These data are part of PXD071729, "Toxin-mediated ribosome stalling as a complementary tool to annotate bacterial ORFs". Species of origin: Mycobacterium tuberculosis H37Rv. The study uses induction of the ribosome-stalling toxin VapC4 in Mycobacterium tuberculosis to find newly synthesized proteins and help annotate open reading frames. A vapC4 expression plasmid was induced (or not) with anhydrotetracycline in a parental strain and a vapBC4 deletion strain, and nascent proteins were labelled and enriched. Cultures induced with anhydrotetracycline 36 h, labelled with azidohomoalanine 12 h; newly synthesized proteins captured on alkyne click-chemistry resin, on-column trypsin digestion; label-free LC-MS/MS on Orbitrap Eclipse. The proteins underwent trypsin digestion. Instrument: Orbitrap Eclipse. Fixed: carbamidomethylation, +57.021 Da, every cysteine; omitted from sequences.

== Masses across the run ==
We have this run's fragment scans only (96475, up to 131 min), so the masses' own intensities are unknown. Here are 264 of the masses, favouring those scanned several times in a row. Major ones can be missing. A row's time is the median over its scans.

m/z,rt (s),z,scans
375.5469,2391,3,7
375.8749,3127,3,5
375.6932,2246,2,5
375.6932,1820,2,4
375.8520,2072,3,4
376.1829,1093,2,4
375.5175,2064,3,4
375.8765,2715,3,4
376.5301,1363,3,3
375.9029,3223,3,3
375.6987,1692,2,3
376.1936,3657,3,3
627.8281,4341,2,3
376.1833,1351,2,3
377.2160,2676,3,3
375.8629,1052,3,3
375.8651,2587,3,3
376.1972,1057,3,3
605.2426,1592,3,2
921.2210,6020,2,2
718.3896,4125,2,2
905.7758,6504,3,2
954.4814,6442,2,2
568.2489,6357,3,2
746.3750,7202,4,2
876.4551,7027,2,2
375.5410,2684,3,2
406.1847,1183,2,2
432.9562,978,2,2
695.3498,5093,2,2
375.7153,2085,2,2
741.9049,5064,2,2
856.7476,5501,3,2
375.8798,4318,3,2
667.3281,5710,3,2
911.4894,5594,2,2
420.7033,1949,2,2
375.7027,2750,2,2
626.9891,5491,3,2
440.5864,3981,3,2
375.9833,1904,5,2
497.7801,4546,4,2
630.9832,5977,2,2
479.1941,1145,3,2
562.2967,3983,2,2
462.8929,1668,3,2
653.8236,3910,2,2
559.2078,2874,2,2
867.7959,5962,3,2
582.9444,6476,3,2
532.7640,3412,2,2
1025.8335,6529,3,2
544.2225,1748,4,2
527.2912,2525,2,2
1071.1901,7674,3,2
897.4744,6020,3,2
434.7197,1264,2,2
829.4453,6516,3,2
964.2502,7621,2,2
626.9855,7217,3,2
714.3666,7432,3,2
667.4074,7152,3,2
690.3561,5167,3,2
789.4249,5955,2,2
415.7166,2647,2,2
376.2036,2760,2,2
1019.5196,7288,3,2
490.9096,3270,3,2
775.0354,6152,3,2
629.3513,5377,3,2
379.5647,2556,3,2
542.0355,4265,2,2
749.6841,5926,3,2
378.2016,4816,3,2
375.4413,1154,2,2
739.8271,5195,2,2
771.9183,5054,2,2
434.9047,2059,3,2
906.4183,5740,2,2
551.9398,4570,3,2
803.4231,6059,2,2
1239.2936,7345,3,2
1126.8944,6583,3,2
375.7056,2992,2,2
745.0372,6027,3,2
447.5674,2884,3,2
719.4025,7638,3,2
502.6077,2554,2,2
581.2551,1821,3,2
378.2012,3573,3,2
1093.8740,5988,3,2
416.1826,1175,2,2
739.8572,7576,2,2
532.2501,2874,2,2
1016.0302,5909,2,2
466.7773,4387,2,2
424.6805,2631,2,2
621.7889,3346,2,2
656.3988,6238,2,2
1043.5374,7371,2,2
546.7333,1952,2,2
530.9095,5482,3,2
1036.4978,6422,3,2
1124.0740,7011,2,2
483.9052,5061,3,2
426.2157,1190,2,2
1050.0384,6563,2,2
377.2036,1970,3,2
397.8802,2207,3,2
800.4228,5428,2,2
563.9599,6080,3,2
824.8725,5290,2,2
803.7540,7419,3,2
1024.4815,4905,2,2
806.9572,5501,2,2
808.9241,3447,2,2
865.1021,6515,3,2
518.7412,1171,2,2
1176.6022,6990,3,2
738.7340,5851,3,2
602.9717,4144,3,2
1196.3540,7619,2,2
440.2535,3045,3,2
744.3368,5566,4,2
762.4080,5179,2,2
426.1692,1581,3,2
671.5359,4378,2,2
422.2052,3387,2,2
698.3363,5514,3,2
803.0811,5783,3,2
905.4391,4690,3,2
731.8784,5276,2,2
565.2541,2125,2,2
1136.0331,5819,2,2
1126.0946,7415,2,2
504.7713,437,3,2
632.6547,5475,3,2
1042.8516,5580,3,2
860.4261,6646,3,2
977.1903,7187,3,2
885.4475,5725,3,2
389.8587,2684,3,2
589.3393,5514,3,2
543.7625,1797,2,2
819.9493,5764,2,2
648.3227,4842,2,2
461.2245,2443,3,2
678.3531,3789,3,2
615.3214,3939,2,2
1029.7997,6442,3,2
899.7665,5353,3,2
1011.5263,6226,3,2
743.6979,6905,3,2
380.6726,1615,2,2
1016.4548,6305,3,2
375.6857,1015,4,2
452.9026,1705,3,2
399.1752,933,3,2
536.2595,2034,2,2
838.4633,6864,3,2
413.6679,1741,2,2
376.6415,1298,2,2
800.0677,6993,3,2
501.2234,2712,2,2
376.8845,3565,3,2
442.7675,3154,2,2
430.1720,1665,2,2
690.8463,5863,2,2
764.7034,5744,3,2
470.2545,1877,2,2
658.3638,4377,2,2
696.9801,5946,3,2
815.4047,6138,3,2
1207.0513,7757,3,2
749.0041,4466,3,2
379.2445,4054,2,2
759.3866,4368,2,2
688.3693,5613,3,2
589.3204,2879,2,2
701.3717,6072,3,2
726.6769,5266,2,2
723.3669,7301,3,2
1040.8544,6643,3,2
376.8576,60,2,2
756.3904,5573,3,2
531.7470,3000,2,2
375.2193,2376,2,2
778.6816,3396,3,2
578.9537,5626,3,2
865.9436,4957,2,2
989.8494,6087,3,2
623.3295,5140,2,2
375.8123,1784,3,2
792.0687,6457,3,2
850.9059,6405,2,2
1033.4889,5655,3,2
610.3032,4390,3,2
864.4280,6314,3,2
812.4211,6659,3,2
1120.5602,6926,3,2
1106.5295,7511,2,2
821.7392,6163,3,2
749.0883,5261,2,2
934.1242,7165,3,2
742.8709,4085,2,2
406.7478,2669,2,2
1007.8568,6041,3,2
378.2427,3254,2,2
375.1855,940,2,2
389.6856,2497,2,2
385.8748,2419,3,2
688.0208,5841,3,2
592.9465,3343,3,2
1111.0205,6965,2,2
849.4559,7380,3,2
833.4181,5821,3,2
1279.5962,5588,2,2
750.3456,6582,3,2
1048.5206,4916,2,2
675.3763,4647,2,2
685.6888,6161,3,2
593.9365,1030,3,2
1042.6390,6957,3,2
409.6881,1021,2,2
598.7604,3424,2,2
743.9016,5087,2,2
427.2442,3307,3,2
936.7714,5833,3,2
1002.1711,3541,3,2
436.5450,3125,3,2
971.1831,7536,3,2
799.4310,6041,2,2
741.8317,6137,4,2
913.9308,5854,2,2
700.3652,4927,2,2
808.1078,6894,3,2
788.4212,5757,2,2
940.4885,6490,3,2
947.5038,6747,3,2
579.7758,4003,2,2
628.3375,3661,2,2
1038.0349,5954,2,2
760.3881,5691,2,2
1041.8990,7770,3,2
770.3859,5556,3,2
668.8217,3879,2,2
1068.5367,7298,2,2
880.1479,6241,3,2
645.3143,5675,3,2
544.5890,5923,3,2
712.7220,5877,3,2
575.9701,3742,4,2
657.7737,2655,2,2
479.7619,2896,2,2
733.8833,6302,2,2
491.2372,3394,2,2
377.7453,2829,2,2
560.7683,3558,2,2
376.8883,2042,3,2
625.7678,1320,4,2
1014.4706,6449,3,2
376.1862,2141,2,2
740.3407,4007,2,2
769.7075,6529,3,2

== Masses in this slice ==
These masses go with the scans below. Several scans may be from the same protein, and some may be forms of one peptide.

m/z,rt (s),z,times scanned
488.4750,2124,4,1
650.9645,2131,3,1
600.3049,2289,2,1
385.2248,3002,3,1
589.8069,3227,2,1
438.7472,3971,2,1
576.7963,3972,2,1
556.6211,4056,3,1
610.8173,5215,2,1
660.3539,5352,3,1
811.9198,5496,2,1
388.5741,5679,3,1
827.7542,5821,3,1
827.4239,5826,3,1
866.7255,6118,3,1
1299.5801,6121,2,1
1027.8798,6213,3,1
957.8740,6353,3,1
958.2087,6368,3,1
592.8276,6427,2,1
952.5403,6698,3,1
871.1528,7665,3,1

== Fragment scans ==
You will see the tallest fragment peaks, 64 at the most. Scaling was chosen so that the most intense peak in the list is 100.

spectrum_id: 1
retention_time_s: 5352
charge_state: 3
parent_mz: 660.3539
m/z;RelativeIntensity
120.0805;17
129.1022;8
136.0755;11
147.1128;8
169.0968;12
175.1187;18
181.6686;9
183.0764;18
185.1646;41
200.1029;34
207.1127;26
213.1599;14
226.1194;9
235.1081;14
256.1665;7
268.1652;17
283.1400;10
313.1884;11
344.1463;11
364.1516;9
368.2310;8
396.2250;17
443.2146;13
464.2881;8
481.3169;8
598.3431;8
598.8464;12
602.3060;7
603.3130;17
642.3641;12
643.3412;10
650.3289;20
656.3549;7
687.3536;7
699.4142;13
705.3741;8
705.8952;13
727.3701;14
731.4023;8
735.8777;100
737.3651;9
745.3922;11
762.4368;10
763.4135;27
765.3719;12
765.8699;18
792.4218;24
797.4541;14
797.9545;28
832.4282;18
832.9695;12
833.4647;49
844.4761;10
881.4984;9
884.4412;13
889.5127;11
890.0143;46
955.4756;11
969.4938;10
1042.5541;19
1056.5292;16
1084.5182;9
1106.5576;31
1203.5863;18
Peaks accounted for:
y1 +R	175.1187
y6	745.3922
y7 +S	832.4282
y8 +H	969.4938
y9 +S	1056.5292
y10 +F	1203.5863
y10²⁺	602.3060
y12²⁺ +AV	687.3536
y13²⁺ +P	735.8777
y14²⁺ +L	792.4218
b3 +GPQ	283.1400
b4 +L	396.2250
b14-NH3²⁺	737.3651
a4	368.2310
int. PAV	268.1652
immonium F	120.0805
Proposed sequence: GPQLLPAVFSHSQQNSIR
Confidence: secure
Other possibilities: none
Source protein: Beta lactamase like protein (Rv0406c, O86336)

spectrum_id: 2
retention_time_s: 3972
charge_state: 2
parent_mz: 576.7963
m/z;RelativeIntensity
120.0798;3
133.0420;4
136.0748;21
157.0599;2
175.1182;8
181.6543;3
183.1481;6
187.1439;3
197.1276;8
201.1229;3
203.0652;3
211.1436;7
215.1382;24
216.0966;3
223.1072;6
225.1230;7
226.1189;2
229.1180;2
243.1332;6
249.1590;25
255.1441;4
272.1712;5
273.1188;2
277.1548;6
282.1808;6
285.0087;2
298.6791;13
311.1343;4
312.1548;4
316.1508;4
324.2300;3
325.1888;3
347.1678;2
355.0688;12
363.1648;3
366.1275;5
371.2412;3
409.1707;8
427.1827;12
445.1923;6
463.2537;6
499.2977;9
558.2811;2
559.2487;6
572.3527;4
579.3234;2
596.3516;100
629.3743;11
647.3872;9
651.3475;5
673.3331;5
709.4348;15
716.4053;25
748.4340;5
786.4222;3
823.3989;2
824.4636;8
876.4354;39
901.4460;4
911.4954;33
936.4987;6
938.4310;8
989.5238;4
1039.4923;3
Peaks accounted for:
y1 +R	175.1182
y5	572.3527
y6 +G	629.3743
y7 +S	716.4053
y8 +C	876.4354
y9 +L	989.5238
b2 +YL	277.1548
a2	249.1590
immonium C(cam)	133.0420
immonium Y	136.0748
Proposed sequence: YLCSGGLNLR
Confidence: secure
Other possibilities: none
Source protein: Possible membrane protein (Rv1230c, O86313)
Further peaks fit a co-eluting peptide: ELSDLPGAVPR (2+), giving b2 243.1332, y2 272.1712, y3 371.2412, b4 445.1923, y5 499.2977, b5 558.2811, y6 596.3516, y7 709.4348, y8 824.4636, y9 911.4954

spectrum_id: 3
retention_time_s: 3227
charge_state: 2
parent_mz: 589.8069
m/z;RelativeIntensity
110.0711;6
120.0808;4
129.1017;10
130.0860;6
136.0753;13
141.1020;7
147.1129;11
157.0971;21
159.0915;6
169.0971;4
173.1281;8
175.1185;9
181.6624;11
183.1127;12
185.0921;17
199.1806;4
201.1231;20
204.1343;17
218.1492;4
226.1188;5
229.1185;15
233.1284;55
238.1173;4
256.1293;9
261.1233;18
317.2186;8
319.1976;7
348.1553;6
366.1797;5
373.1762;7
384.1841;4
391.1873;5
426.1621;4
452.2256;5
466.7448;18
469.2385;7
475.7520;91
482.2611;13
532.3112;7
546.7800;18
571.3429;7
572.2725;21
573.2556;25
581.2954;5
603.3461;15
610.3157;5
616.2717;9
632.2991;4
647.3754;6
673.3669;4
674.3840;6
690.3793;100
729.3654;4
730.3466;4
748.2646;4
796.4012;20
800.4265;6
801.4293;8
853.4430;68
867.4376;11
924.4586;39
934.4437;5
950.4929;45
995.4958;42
Peaks accounted for:
y1 +K	147.1129
y2 +G	204.1343
y3 +L	317.2186
y5 +NT	532.3112
y6 +A	603.3461
y7 +S	690.3793
y8 +Y	853.4430
y9 +P	950.4929
y9²⁺	475.7520
b2 +ID	229.1185
y1-H2O	129.1017
y1-NH3	130.0860
y9-H2O²⁺	466.7448
a2	201.1231
parent-NH3²⁺	581.2954
int. PY-CO	233.1284
int. PY	261.1233
int. PYS	348.1553
immonium Y	136.0753
Proposed sequence: IDPYSANTLGK
Confidence: secure
Other possibilities: none
Source protein: Dioxygenase (Rv0913c, I6Y551)

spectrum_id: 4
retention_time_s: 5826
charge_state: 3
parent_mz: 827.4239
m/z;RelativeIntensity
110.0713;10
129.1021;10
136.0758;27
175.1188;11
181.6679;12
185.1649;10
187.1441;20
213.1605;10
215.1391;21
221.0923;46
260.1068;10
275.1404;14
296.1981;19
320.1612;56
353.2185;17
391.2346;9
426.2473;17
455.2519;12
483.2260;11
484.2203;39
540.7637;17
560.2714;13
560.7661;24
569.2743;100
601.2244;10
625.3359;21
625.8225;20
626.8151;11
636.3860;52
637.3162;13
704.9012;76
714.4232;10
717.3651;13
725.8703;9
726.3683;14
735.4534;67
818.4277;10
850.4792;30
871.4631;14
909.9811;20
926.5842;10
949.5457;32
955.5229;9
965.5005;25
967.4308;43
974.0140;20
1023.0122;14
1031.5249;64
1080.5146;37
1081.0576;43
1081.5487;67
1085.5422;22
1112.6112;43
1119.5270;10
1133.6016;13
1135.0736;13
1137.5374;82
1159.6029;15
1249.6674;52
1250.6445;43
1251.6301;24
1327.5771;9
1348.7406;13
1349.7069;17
Peaks accounted for:
y1 +R	175.1188
y4 +PGP	426.2473
y6 +PL	636.3860
y7 +V	735.4534
y8 +D	850.4792
y9 +V	949.5457
y10 +Y	1112.6112
y11 +H	1249.6674
y11²⁺	625.3359
y12 +V	1348.7406
y16²⁺	909.9811
y17²⁺ +Q	974.0140
y18²⁺ +D	1031.5249
y19²⁺ +V	1081.0576
b2 +YG	221.0923
b3 +V	320.1612
y17-NH3²⁺	965.5005
y18-NH3²⁺	1023.0122
int. LV-CO	185.1649
int. LV	213.1605
immonium H	110.0713
immonium Y	136.0758
Proposed sequence: YGVVDQNNELVHYVDVPLPGPR
Confidence: secure
Other possibilities: none
Source protein: Dioxygenase (Rv0913c, I6Y551)
Further peaks fit a co-eluting peptide: HPM(ox)LAASNELGLVTLA (2+), giving b6 637.3162, b9 967.4308, b10 1080.5146, b11 1137.5374

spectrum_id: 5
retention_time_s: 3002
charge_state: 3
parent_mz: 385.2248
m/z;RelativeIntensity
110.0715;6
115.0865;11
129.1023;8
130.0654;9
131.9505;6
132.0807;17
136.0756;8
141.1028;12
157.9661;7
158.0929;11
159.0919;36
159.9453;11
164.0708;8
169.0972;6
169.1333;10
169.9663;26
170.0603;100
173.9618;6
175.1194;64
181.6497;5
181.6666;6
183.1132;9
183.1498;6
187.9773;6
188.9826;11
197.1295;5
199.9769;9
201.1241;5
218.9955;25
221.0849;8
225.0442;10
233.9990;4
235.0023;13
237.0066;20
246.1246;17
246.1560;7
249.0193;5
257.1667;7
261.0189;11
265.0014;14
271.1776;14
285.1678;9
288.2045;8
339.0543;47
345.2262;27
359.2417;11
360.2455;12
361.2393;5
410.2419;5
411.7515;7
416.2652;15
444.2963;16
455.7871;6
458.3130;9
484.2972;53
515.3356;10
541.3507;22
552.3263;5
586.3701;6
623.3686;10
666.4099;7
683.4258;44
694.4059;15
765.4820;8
Peaks accounted for:
y1 +R	175.1194
y3 +AV	345.2262
y4 +A	416.2652
y5 +V	515.3356
y6 +A	586.3701
y7 +P	683.4258
y9²⁺ +AR	455.7871
y10²⁺ +G	484.2972
y1-NH3	158.0929
y2-NH3	257.1667
y8-NH3²⁺	411.7515
int. GAR	285.1678
int. PAVAA	410.2419
immonium W	159.0919
Proposed sequence: WGARPAVAAVR
Confidence: secure
Other possibilities: none
Source protein: Possible membrane protein (Rv1230c, O86313)

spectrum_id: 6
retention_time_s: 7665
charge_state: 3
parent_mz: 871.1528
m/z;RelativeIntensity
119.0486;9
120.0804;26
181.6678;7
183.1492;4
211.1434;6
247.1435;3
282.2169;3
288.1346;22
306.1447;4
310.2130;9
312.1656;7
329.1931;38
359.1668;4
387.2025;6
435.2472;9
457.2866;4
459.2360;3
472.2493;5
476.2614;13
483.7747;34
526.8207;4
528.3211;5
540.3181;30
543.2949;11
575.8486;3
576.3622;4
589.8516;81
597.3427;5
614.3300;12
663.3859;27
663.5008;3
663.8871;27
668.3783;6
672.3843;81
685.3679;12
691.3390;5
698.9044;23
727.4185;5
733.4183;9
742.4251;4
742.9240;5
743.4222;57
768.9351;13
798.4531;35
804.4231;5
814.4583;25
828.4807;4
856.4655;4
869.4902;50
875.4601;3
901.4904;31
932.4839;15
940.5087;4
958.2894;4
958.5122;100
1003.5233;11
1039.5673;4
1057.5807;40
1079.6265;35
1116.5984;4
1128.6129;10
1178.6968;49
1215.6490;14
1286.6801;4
Peaks accounted for:
y3 +PGR	329.1931
y4 +F	476.2614
y6 +PV	672.3843
y7 +A	743.4222
y8 +A	814.4583
y9 +S	901.4904
y10 +G	958.5122
y11 +V	1057.5807
y12 +A	1128.6129
y13 +S	1215.6490
y14 +A	1286.6801
b4	387.2025
b6 +GV	543.2949
b7 +A	614.3300
b8 +A	685.3679
b9 +I	798.4531
b10 +A	869.4902
b12 +PL	1079.6265
b13 +V	1178.6968
y3-NH3	312.1656
y4-NH3	459.2360
y10-H2O	940.5087
y11-H2O	1039.5673
int. PL-CO	183.1492
int. PL	211.1434
int. VF	247.1435
int. FAS-H2O	288.1346
int. FAS	306.1447
int. PLV	310.2130
int. PLVFA	528.3211
immonium F	120.0804
Proposed sequence: APAFGVAAIAPLVFASAVGSAAPVFPGR
Confidence: secure
Other possibilities: none
Source protein: Possible membrane protein (Rv1230c, O86313)

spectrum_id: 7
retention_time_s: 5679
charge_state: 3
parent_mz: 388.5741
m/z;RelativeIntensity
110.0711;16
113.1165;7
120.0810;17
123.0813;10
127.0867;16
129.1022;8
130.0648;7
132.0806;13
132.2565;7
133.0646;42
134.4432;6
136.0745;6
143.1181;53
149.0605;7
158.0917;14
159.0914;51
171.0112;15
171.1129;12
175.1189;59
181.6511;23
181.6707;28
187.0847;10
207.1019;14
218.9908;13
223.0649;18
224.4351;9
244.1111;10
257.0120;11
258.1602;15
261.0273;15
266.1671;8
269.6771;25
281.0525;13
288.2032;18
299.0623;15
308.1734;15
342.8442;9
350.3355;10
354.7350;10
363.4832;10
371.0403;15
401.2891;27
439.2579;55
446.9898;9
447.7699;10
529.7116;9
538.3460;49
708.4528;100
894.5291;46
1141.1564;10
Peaks accounted for:
y1 +R	175.1189
y2 +L	288.2032
y3 +L	401.2891
y4 +H	538.3460
y4²⁺	269.6771
y6 +GI	708.4528
y7 +W	894.5291
y7²⁺	447.7699
b2 +VA	171.1129
y1-NH3	158.0917
y7-NH3²⁺	439.2579
a2	143.1181
int. GIH	308.1734
immonium H	110.0711
immonium W	159.0914
Proposed sequence: VAVWGIHLLR
Confidence: secure
Other possibilities: none
Source protein: Beta lactamase like protein (Rv0406c, O86336)

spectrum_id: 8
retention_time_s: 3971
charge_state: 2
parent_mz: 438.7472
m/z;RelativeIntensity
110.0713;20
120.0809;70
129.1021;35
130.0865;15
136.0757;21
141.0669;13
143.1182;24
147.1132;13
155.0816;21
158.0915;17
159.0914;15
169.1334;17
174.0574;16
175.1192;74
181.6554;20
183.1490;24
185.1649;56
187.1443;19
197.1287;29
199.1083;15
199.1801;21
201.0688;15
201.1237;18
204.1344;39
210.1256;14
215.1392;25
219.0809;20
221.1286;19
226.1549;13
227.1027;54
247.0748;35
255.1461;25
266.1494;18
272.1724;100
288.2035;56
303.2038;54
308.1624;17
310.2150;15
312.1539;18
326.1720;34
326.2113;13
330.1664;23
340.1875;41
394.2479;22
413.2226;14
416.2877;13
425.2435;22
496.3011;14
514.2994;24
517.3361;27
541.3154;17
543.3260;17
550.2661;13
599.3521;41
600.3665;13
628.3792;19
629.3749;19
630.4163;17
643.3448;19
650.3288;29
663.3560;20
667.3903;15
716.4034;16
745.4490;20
Peaks accounted for:
y1 +K	147.1132
y2 +G	204.1344
y3 +V	303.2038
y4 +I	416.2877
y5 +T	517.3361
y6 +I	630.4163
y7 +D	745.4490
b2 +MD	247.0748
y1-H2O	129.1021
y1-NH3	130.0865
a2	219.0809
Proposed sequence: MDITIVGK
Confidence: secure
Other possibilities: none
Source protein: Dioxygenase (Rv0913c, I6Y551)

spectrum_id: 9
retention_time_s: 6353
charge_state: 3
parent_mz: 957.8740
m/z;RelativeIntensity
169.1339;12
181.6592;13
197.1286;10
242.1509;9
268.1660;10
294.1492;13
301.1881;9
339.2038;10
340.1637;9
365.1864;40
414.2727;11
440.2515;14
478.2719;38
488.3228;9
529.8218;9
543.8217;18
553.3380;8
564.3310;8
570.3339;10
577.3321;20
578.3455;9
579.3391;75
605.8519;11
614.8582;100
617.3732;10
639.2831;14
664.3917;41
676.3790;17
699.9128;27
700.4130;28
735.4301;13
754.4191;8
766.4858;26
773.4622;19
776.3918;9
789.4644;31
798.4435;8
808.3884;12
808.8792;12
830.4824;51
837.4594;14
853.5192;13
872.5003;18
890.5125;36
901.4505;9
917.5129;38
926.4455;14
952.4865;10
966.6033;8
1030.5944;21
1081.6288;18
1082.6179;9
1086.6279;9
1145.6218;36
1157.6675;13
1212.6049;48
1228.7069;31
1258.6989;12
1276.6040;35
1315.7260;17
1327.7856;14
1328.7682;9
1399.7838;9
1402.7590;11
Peaks accounted for:
y2 +M(ox)K	294.1492
y3 +A	365.1864
y4 +I	478.2719
y5 +V	577.3321
y7 +PV	773.4622
y8 +G	830.4824
y9 +S	917.5129
y10 +L	1030.5944
y11 +D	1145.6218
y12 +I	1258.6989
y13 +G	1315.7260
y14 +S	1402.7590
b7	676.3790
b8 +I	789.4644
b9 +T	890.5125
b11 +PV	1086.6279
b11²⁺	543.8217
b12 +A	1157.6675
b12²⁺	579.3391
b13 +A	1228.7069
b13²⁺	614.8582
b14 +V	1327.7856
b14²⁺	664.3917
b15²⁺ +A	699.9128
b16²⁺ +A	735.4301
y3-CH4SO	301.1881
y4-CH4SO	414.2727
y8-CH4SO	766.4858
y9-CH4SO	853.5192
y10-CH4SO	966.6033
y11-CH4SO	1081.6288
b9-H2O	872.5003
b12-H2O²⁺	570.3339
b13-H2O²⁺	605.8519
b18-H2O²⁺	798.4435
a3	242.1509
int. PV-CO	169.1339
int. PV	197.1286
int. APV	268.1660
int. PVAA	339.2038
b15²⁺ isotope	700.4130
Proposed sequence: TAPVHAVITPVAAVAASGIDLSGPVVIAM(ox)K
Confidence: secure
Other possibilities: none
Source protein: Possible membrane protein (Rv1230c, O86313)

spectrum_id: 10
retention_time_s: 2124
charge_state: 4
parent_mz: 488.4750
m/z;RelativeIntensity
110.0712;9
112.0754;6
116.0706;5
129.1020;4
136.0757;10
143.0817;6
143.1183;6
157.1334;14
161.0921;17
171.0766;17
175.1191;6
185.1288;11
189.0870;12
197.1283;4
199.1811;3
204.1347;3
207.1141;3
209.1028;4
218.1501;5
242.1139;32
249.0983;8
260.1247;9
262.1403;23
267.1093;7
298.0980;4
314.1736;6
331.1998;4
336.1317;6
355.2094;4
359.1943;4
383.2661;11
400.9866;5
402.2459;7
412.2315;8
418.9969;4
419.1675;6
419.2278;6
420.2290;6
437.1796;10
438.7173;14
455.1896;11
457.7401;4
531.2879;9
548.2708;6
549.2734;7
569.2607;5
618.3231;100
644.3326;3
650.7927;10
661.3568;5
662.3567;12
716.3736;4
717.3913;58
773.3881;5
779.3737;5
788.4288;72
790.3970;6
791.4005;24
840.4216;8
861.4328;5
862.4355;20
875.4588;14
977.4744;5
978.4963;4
Peaks accounted for:
y2 +AK	218.1501
y3 +H	355.2094
y4 +G	412.2315
y8	840.4216
y9 +H	977.4744
y10²⁺ +C	569.2607
y11²⁺ +Y	650.7927
b2 +EH	267.1093
b4 +ST	455.1896
y1-H2O	129.1020
b2-H2O	249.0983
b3-H2O	336.1317
b4-H2O	437.1796
immonium H	110.0712
immonium Y	136.0757
Proposed sequence: EHSTPVYCHAEEVGHAK
Confidence: probable
Other possibilities: none
Source protein: Beta lactamase like protein (Rv0406c, O86336)
Further peaks fit a co-eluting peptide: TSAVSENLR (2+), giving y1 175.1191, b2 189.0870, b3 260.1247, b4 359.1943, y3 402.2459, y4 531.2879, y5 618.3231, y6 717.3913, y7 788.4288, y8 875.4588

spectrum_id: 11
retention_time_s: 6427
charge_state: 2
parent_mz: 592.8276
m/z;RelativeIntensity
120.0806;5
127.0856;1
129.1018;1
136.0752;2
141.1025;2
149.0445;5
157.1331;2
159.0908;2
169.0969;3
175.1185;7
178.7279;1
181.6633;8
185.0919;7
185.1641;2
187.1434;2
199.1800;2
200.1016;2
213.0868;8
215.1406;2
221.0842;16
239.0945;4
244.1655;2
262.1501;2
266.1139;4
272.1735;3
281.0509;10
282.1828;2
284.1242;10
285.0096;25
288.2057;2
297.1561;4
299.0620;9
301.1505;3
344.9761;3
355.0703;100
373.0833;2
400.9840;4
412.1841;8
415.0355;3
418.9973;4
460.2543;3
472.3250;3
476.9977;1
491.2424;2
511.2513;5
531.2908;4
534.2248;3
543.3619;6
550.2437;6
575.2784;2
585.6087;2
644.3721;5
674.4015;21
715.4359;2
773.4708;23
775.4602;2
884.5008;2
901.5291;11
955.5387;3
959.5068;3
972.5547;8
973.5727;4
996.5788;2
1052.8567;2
Peaks accounted for:
y1 +R	175.1185
y2 +L	288.2057
y4 +AL	472.3250
y5 +A	543.3619
y6 +M	674.4015
y7 +V	773.4708
y8 +Q	901.5291
b2 +DP	213.0868
b3 +A	284.1242
b4 +Q	412.1841
b5 +V	511.2513
y8-NH3	884.5008
y9-NH3	955.5387
b3-H2O	266.1139
a2	185.0919
int. PAQ	297.1561
Proposed sequence: DPAQVMAALLR
Confidence: secure
Other possibilities: none
Source protein: Possible membrane protein (Rv1230c, O86313)

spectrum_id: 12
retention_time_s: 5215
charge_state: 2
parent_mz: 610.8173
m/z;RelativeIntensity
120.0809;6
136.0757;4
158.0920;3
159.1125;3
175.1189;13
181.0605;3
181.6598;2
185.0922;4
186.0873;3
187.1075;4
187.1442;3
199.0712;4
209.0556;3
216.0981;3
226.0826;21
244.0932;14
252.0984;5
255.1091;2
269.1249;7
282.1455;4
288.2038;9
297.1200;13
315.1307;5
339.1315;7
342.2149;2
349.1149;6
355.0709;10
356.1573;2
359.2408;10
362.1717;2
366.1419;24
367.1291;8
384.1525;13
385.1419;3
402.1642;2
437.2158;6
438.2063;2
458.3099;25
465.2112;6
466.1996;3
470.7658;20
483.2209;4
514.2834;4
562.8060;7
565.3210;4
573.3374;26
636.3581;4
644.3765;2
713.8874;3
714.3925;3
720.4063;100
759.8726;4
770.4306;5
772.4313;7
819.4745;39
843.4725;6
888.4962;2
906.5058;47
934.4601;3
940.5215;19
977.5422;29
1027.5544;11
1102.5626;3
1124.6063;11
Peaks accounted for:
y1 +R	175.1189
y2 +L	288.2038
y3 +A	359.2408
y4 +V	458.3099
y5 +D	573.3374
y6 +F	720.4063
y7 +V	819.4745
y8 +S	906.5058
y9 +A	977.5422
b2 +EN	244.0932
b3 +A	315.1307
b4 +S	402.1642
y1-NH3	158.0920
y3-NH3	342.2149
y8-H2O	888.4962
b2-H2O	226.0826
b3-H2O	297.1200
b4-H2O	384.1525
b5-H2O	483.2209
a2	216.0981
int. SV-CO	159.1125
int. NA	186.0873
int. SV	187.1075
int. VFD	362.1717
immonium F	120.0809
Proposed sequence: ENASVFDVALR
Confidence: secure
Other possibilities: none
Source protein: Beta lactamase like protein (Rv0406c, O86336)

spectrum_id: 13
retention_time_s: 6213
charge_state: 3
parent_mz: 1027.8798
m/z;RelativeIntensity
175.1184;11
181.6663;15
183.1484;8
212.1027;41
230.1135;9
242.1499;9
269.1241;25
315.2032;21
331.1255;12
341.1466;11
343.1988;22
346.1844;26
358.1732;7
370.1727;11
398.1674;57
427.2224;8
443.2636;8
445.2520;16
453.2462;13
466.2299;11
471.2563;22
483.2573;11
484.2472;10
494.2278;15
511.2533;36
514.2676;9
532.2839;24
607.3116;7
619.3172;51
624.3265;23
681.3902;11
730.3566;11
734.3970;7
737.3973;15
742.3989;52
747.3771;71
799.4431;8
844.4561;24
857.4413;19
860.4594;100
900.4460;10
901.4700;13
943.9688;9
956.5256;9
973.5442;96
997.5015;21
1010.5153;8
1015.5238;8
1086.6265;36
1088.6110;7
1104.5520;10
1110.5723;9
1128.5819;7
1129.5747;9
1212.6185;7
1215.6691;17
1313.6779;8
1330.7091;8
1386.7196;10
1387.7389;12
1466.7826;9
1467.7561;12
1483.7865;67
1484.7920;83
Peaks accounted for:
y1 +R	175.1184
y3 +GN	346.1844
y4 +V	445.2520
y5 +S	532.2839
y6 +S	619.3172
y7 +Q	747.3771
y8 +I	860.4594
y9 +I	973.5442
y10 +I	1086.6265
y11 +E	1215.6691
y13 +GN	1386.7196
y14 +P	1483.7865
y14²⁺	742.3989
b3 +GTA	230.1135
b4 +I	343.1988
b5 +Q	471.2563
b7 +PI	681.3902
b8 +Y	844.4561
b9 +G	901.4700
y5-H2O	514.2676
y9-NH3	956.5256
b3-H2O	212.1027
b5-H2O	453.2462
b15-H2O	1467.7561
a4	315.2032
a5	443.2636
int. IQ	242.1499
int. PGN	269.1241
int. SVGN	358.1732
int. PGNE	398.1674
int. PGNEI	511.2533
y14 isotope	1484.7920
Proposed sequence: GTAIQPIYGPTLDGTLPGNEIIIQSSVGNR
Confidence: secure
Other possibilities: none
Source protein: Possible membrane protein (Rv1230c, O86313)

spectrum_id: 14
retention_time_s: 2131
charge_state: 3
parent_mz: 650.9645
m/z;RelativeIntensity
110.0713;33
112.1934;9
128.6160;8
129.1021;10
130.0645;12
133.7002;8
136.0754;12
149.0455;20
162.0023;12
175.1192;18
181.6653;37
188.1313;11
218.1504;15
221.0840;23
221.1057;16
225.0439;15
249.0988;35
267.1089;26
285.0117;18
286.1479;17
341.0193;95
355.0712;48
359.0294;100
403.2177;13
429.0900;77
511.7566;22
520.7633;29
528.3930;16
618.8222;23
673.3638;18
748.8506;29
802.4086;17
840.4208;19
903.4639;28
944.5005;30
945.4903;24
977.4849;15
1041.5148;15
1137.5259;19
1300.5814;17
Same neutral mass as scan 10, at another charge and at about the same time. Recurring here: that scan's b2, y2, y8 and y9.
Peaks accounted for:
y2 +AK	218.1504
y8	840.4208
y9 +H	977.4849
y10 +C	1137.5259
y11 +Y	1300.5814
y13²⁺ +PV	748.8506
b2 +EH	267.1089
y1-H2O	129.1021
b2-H2O	249.0988
immonium H	110.0713
immonium Y	136.0754
Proposed sequence: EHSTPVYCHAEEVGHAK
Confidence: probable
Other possibilities: none
Source protein: Beta lactamase like protein (Rv0406c, O86336)

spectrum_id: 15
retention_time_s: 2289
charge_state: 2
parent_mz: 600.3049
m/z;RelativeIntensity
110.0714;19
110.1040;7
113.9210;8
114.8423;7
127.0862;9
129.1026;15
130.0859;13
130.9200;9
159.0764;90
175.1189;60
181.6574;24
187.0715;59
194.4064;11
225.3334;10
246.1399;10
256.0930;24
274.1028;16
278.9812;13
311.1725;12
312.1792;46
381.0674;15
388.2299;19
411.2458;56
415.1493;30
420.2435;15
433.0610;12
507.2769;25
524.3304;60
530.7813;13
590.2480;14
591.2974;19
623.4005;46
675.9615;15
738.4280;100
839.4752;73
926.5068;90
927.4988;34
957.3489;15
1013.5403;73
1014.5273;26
Peaks accounted for:
y1 +R	175.1189
y2 +H	312.1792
y3 +V	411.2458
y4 +I	524.3304
y5 +V	623.4005
y6 +D	738.4280
y7 +T	839.4752
y7²⁺	420.2435
y8 +S	926.5068
y9 +S	1013.5403
y9²⁺	507.2769
b2 +DA	187.0715
b3 +S	274.1028
b3-H2O	256.0930
a2	159.0764
parent-H2O²⁺	591.2974
immonium H	110.0714
Proposed sequence: DASSTDVIVHR
Confidence: secure
Other possibilities: none
Source protein: Dioxygenase (Rv0913c, I6Y551)

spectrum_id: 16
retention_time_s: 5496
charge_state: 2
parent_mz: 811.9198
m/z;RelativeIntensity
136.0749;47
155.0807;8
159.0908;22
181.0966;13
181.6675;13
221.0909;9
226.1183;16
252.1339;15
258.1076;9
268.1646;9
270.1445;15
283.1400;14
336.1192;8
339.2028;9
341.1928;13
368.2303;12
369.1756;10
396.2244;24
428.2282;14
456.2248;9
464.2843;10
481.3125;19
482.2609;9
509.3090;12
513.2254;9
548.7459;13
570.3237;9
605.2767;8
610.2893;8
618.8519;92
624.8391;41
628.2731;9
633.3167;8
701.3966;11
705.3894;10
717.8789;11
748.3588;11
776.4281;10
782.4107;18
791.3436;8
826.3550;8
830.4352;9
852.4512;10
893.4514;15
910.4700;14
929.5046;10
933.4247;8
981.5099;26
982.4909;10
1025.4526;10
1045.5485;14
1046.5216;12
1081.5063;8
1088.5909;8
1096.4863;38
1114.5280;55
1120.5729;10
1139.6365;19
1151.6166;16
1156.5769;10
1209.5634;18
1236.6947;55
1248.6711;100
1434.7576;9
Peaks accounted for: nothing assigned
Proposed sequence: unidentified

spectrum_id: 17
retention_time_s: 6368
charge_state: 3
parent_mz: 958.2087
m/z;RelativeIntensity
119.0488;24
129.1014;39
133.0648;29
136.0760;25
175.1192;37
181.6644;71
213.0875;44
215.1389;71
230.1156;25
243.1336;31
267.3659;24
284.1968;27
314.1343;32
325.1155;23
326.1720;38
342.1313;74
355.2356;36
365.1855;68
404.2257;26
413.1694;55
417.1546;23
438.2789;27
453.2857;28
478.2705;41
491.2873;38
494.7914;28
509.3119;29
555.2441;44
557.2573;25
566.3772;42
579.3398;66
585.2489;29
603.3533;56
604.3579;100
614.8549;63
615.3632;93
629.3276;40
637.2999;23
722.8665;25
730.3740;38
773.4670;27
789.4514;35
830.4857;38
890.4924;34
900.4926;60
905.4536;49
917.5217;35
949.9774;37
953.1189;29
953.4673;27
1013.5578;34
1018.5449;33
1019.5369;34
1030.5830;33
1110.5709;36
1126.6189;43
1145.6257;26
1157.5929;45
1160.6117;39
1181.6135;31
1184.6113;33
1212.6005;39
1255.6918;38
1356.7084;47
Peaks accounted for:
y3 +AM(ox)K	365.1855
y4 +I	478.2705
y7 +PVV	773.4670
y8 +G	830.4857
y9 +S	917.5217
y10 +L	1030.5830
y11 +D	1145.6257
b8	789.4514
b9 +T	890.4924
b12²⁺ +PVA	579.3398
b13²⁺ +A	614.8549
y1-H2O	129.1014
y9-NH3	900.4926
y10-NH3	1013.5578
int. AAS	230.1156
int. AVI	284.1968
int. PVAAVA	509.3119
Proposed sequence: TAPVHAVITPVAAVAASGIDLSGPVVIAM(ox)K picked at isotope +1
Confidence: probable
Other possibilities: none
Source protein: Possible membrane protein (Rv1230c, O86313)

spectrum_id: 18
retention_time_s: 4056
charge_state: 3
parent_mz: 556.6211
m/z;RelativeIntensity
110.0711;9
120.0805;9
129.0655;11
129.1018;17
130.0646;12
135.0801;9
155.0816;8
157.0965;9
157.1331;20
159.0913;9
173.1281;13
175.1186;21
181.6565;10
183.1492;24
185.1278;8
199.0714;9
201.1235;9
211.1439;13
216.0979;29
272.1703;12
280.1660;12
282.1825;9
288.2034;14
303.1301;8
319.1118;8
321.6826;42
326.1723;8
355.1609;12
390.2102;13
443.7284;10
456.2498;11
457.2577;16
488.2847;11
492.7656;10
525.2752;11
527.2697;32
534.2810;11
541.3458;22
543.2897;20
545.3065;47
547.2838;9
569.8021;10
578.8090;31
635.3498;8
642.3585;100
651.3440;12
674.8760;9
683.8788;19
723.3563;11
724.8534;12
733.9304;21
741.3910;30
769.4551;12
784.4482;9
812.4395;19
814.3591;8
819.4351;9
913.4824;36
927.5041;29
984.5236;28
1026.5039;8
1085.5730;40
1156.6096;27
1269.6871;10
Peaks accounted for:
y1 +R	175.1186
y2 +L	288.2034
y4 +AE	488.2847
y5 +G	545.3065
y6 +P	642.3585
y6²⁺	321.6826
y8 +WV	927.5041
y10 +SA	1085.5730
y10²⁺	543.2897
b2 +IS	201.1235
b10	1026.5039
y10-H2O²⁺	534.2810
a2	173.1281
int. PGAE	355.1609
immonium H	110.0711
immonium W	159.0913
Proposed sequence: ISSGTHSAWVPGAELR
Confidence: secure
Other possibilities: none
Source protein: Dioxygenase (Rv0913c, I6Y551)

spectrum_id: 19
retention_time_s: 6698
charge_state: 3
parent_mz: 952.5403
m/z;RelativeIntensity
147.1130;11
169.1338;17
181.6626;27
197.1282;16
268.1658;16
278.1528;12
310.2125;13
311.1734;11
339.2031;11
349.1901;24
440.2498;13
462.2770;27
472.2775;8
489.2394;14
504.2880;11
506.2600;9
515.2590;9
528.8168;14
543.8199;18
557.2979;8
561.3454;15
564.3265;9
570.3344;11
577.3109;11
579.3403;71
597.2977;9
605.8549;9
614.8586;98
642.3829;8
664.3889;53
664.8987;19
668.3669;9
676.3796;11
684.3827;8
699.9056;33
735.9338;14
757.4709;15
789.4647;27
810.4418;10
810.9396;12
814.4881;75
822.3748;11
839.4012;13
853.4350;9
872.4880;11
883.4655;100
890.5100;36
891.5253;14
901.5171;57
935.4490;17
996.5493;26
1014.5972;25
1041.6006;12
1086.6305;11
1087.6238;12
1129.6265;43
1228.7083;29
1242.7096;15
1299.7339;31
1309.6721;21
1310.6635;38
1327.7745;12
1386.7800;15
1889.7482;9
Compared with scan 9, this peptide measures about 16.00 Da lighter. Shared peaks include that scan's b11, b11²⁺, b12²⁺, b13, b13²⁺, b14, b14²⁺ and b15²⁺. Shifted by that mass: scan 9's y2 to 278.1528, y3 to 349.1901, y4 to 462.2770, y7 to 757.4709, y8 to 814.4881.
Peaks accounted for:
y1 +K	147.1130
y2 +M	278.1528
y3 +A	349.1901
y4 +I	462.2770
y5 +V	561.3454
y7 +PV	757.4709
y8 +G	814.4881
y9 +S	901.5171
y10 +L	1014.5972
y11 +D	1129.6265
y12 +I	1242.7096
y13 +G	1299.7339
y14 +S	1386.7800
b6	577.3109
b7 +V	676.3796
b8 +I	789.4647
b9 +T	890.5100
b11 +PV	1086.6305
b11²⁺	543.8199
b12²⁺ +A	579.3403
b13 +A	1228.7083
b13²⁺	614.8586
b14 +V	1327.7745
b14²⁺	664.3889
b15²⁺ +A	699.9056
b9-H2O	872.4880
b12-H2O²⁺	570.3344
b13-H2O²⁺	605.8549
int. PV-CO	169.1338
int. PV	197.1282
int. APV	268.1658
int. PVAA	339.2031
Proposed sequence: TAPVHAVITPVAAVAASGIDLSGPVVIAMK
Confidence: secure
Other possibilities: none
Source protein: Possible membrane protein (Rv1230c, O86313)

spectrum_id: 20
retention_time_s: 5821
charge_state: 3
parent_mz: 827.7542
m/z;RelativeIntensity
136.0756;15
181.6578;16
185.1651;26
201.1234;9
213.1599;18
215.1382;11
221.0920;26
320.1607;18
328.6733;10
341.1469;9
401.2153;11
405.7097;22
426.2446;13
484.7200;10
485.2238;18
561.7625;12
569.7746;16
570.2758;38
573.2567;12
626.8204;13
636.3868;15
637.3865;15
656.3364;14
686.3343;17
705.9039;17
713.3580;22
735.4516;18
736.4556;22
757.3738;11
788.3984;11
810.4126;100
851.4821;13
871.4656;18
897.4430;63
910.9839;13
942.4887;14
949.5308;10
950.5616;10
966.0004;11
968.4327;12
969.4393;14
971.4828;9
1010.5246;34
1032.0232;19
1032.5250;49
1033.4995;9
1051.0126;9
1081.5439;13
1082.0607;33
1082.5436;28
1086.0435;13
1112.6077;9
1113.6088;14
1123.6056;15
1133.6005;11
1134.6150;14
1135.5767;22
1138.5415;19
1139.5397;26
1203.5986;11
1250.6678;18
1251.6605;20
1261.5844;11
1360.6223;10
Peaks accounted for:
y4	426.2446
y6 +PL	636.3868
y7 +V	735.4516
y9 +VD	949.5308
y10 +Y	1112.6077
y18²⁺	1032.0232
y19²⁺ +V	1081.5439
b2 +YG	221.0920
b3 +V	320.1607
y17-NH3²⁺	966.0004
b4-H2O	401.2153
immonium Y	136.0756
Proposed sequence: YGVVDQNN(deam)ELVHYVDVPLPGPR
Confidence: uncertain
Other possibilities: YGVVDQN(deam)NELVHYVDVPLPGPR [outside chance]; YGVVDQ(deam)NNELVHYVDVPLPGPR [outside chance]
Source protein: Dioxygenase (Rv0913c, I6Y551), if the peptide is right

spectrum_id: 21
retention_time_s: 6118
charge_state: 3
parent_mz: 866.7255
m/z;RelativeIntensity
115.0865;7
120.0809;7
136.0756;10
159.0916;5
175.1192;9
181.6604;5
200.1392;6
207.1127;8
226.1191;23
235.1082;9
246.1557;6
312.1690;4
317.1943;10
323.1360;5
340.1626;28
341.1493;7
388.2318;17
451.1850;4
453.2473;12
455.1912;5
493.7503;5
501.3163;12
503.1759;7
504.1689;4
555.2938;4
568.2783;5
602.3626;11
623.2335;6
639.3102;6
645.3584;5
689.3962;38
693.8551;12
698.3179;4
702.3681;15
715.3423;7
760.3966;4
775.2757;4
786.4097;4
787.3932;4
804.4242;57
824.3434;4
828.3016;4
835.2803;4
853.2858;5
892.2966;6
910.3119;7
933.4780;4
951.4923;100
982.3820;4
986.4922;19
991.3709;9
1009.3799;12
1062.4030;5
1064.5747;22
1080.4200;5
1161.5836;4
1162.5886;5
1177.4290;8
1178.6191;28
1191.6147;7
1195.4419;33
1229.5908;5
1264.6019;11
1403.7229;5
Peaks accounted for:
y1 +R	175.1192
y2 +A	246.1557
y3 +A	317.1943
y4 +A	388.2318
y5 +L	501.3163
y6 +T	602.3626
y7 +S	689.3962
y8 +D	804.4242
y9 +F	951.4923
y10 +L	1064.5747
y11 +N	1178.6191
y13 +PQ	1403.7229
y13²⁺	702.3681
b2 +YA	235.1082
b4 +TD	451.1850
b6 +GD	623.2335
b8 +DD	853.2858
b9 +G	910.3119
b10 +V	1009.3799
b11 +A	1080.4200
b12 +D	1195.4419
y8-H2O	786.4097
y8-NH3	787.3932
y9-H2O	933.4780
y11-NH3	1161.5836
y13-NH3²⁺	693.8551
b8-H2O	835.2803
b9-H2O	892.2966
b10-H2O	991.3709
b11-H2O	1062.4030
b12-H2O	1177.4290
a2	207.1127
int. PQ	226.1191
int. PQN	340.1626
int. DPQ	341.1493
int. PQNL	453.2473
int. DPQN	455.1912
int. PQNLFD	715.3423
immonium F	120.0809
immonium Y	136.0756
y11-NH3 isotope	1162.5886
Proposed sequence: YATDGDDDGVADPQNLFDSTLAAAR
Confidence: secure
Other possibilities: none
Source protein: Possible membrane protein (Rv1230c, O86313)

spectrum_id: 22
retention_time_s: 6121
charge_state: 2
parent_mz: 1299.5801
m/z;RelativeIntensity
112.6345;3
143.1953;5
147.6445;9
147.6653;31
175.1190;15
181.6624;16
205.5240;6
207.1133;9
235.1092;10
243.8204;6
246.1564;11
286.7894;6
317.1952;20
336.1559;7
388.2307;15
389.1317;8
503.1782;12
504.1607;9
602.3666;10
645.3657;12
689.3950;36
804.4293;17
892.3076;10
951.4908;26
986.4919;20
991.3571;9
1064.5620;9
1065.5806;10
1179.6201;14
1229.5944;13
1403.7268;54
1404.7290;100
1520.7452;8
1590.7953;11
The same neutral mass as scan 21, in a different charge state and at about the same time. Recurring here: that scan's y2, y3, y4, y6, y7, y8, y9 and y13.
Peaks accounted for:
y1 +R	175.1190
y2 +A	246.1564
y3 +A	317.1952
y4 +A	388.2307
y6 +TL	602.3666
y7 +S	689.3950
y8 +D	804.4293
y9 +F	951.4908
y13	1403.7268
b2 +YA	235.1092
b3 +T	336.1559
b9-H2O	892.3076
b10-H2O	991.3571
a2	207.1133
int. TDGD	389.1317
Proposed sequence: YATDGDDDGVADPQNLFDSTLAAAR
Confidence: secure
Other possibilities: none
Source protein: Possible membrane protein (Rv1230c, O86313)

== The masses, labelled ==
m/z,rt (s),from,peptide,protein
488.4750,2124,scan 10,EHSTPVYCHAEEVGHAK,Beta lactamase like protein (O86336)
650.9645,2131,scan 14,EHSTPVYCHAEEVGHAK,Beta lactamase like protein (O86336)
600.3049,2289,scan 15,DASSTDVIVHR,Dioxygenase (I6Y551)
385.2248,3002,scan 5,WGARPAVAAVR,Possible membrane protein (O86313)
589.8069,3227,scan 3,IDPYSANTLGK,Dioxygenase (I6Y551)
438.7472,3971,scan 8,MDITIVGK,Dioxygenase (I6Y551)
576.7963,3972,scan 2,YLCSGGLNLR,Possible membrane protein (O86313)
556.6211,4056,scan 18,ISSGTHSAWVPGAELR,Dioxygenase (I6Y551)
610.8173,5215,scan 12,ENASVFDVALR,Beta lactamase like protein (O86336)
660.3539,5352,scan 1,GPQLLPAVFSHSQQNSIR,Beta lactamase like protein (O86336)
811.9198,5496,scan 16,no label,-
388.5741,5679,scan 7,VAVWGIHLLR,Beta lactamase like protein (O86336)
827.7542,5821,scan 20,YGVVDQNN(deam)ELVHYVDVPLPGPR (only a guess),"Dioxygenase (I6Y551), if the peptide is right"
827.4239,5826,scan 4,YGVVDQNNELVHYVDVPLPGPR,Dioxygenase (I6Y551)
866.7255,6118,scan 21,YATDGDDDGVADPQNLFDSTLAAAR,Possible membrane protein (O86313)
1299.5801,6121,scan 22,YATDGDDDGVADPQNLFDSTLAAAR,Possible membrane protein (O86313)
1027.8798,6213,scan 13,GTAIQPIYGPTLDGTLPGNEIIIQSSVGNR,Possible membrane protein (O86313)
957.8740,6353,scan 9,TAPVHAVITPVAAVAASGIDLSGPVVIAM(ox)K,Possible membrane protein (O86313)
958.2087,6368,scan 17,TAPVHAVITPVAAVAASGIDLSGPVVIAM(ox)K picked at isotope +1,Possible membrane protein (O86313)
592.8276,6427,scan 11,DPAQVMAALLR,Possible membrane protein (O86313)
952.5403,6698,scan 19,TAPVHAVITPVAAVAASGIDLSGPVVIAMK,Possible membrane protein (O86313)
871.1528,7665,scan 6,APAFGVAAIAPLVFASAVGSAAPVFPGR,Possible membrane protein (O86313)

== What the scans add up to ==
- Scans 1, 7, 10, 12 and 14: 4 peptides of Beta lactamase like protein (Rv0406c, O86336). These scans cover residues 100-116, 121-131, 137-146 and 211-228 of its 272 residues.
- Scans 2, 5, 6, 9, 11, 13, 17, 19, 21 and 22: 7 peptides of Possible membrane protein (Rv1230c, O86313). These scans cover residues 7-17, 26-83, 162-191 and 211-256 of its 411 residues.
- Scans 3, 4, 8, 15 and 18: 5 peptides of Dioxygenase (Rv0913c, I6Y551). These scans cover residues 1-8, 134-144, 160-170, 210-231 and 473-488 of its 502 residues. Scan 20 may belong here too.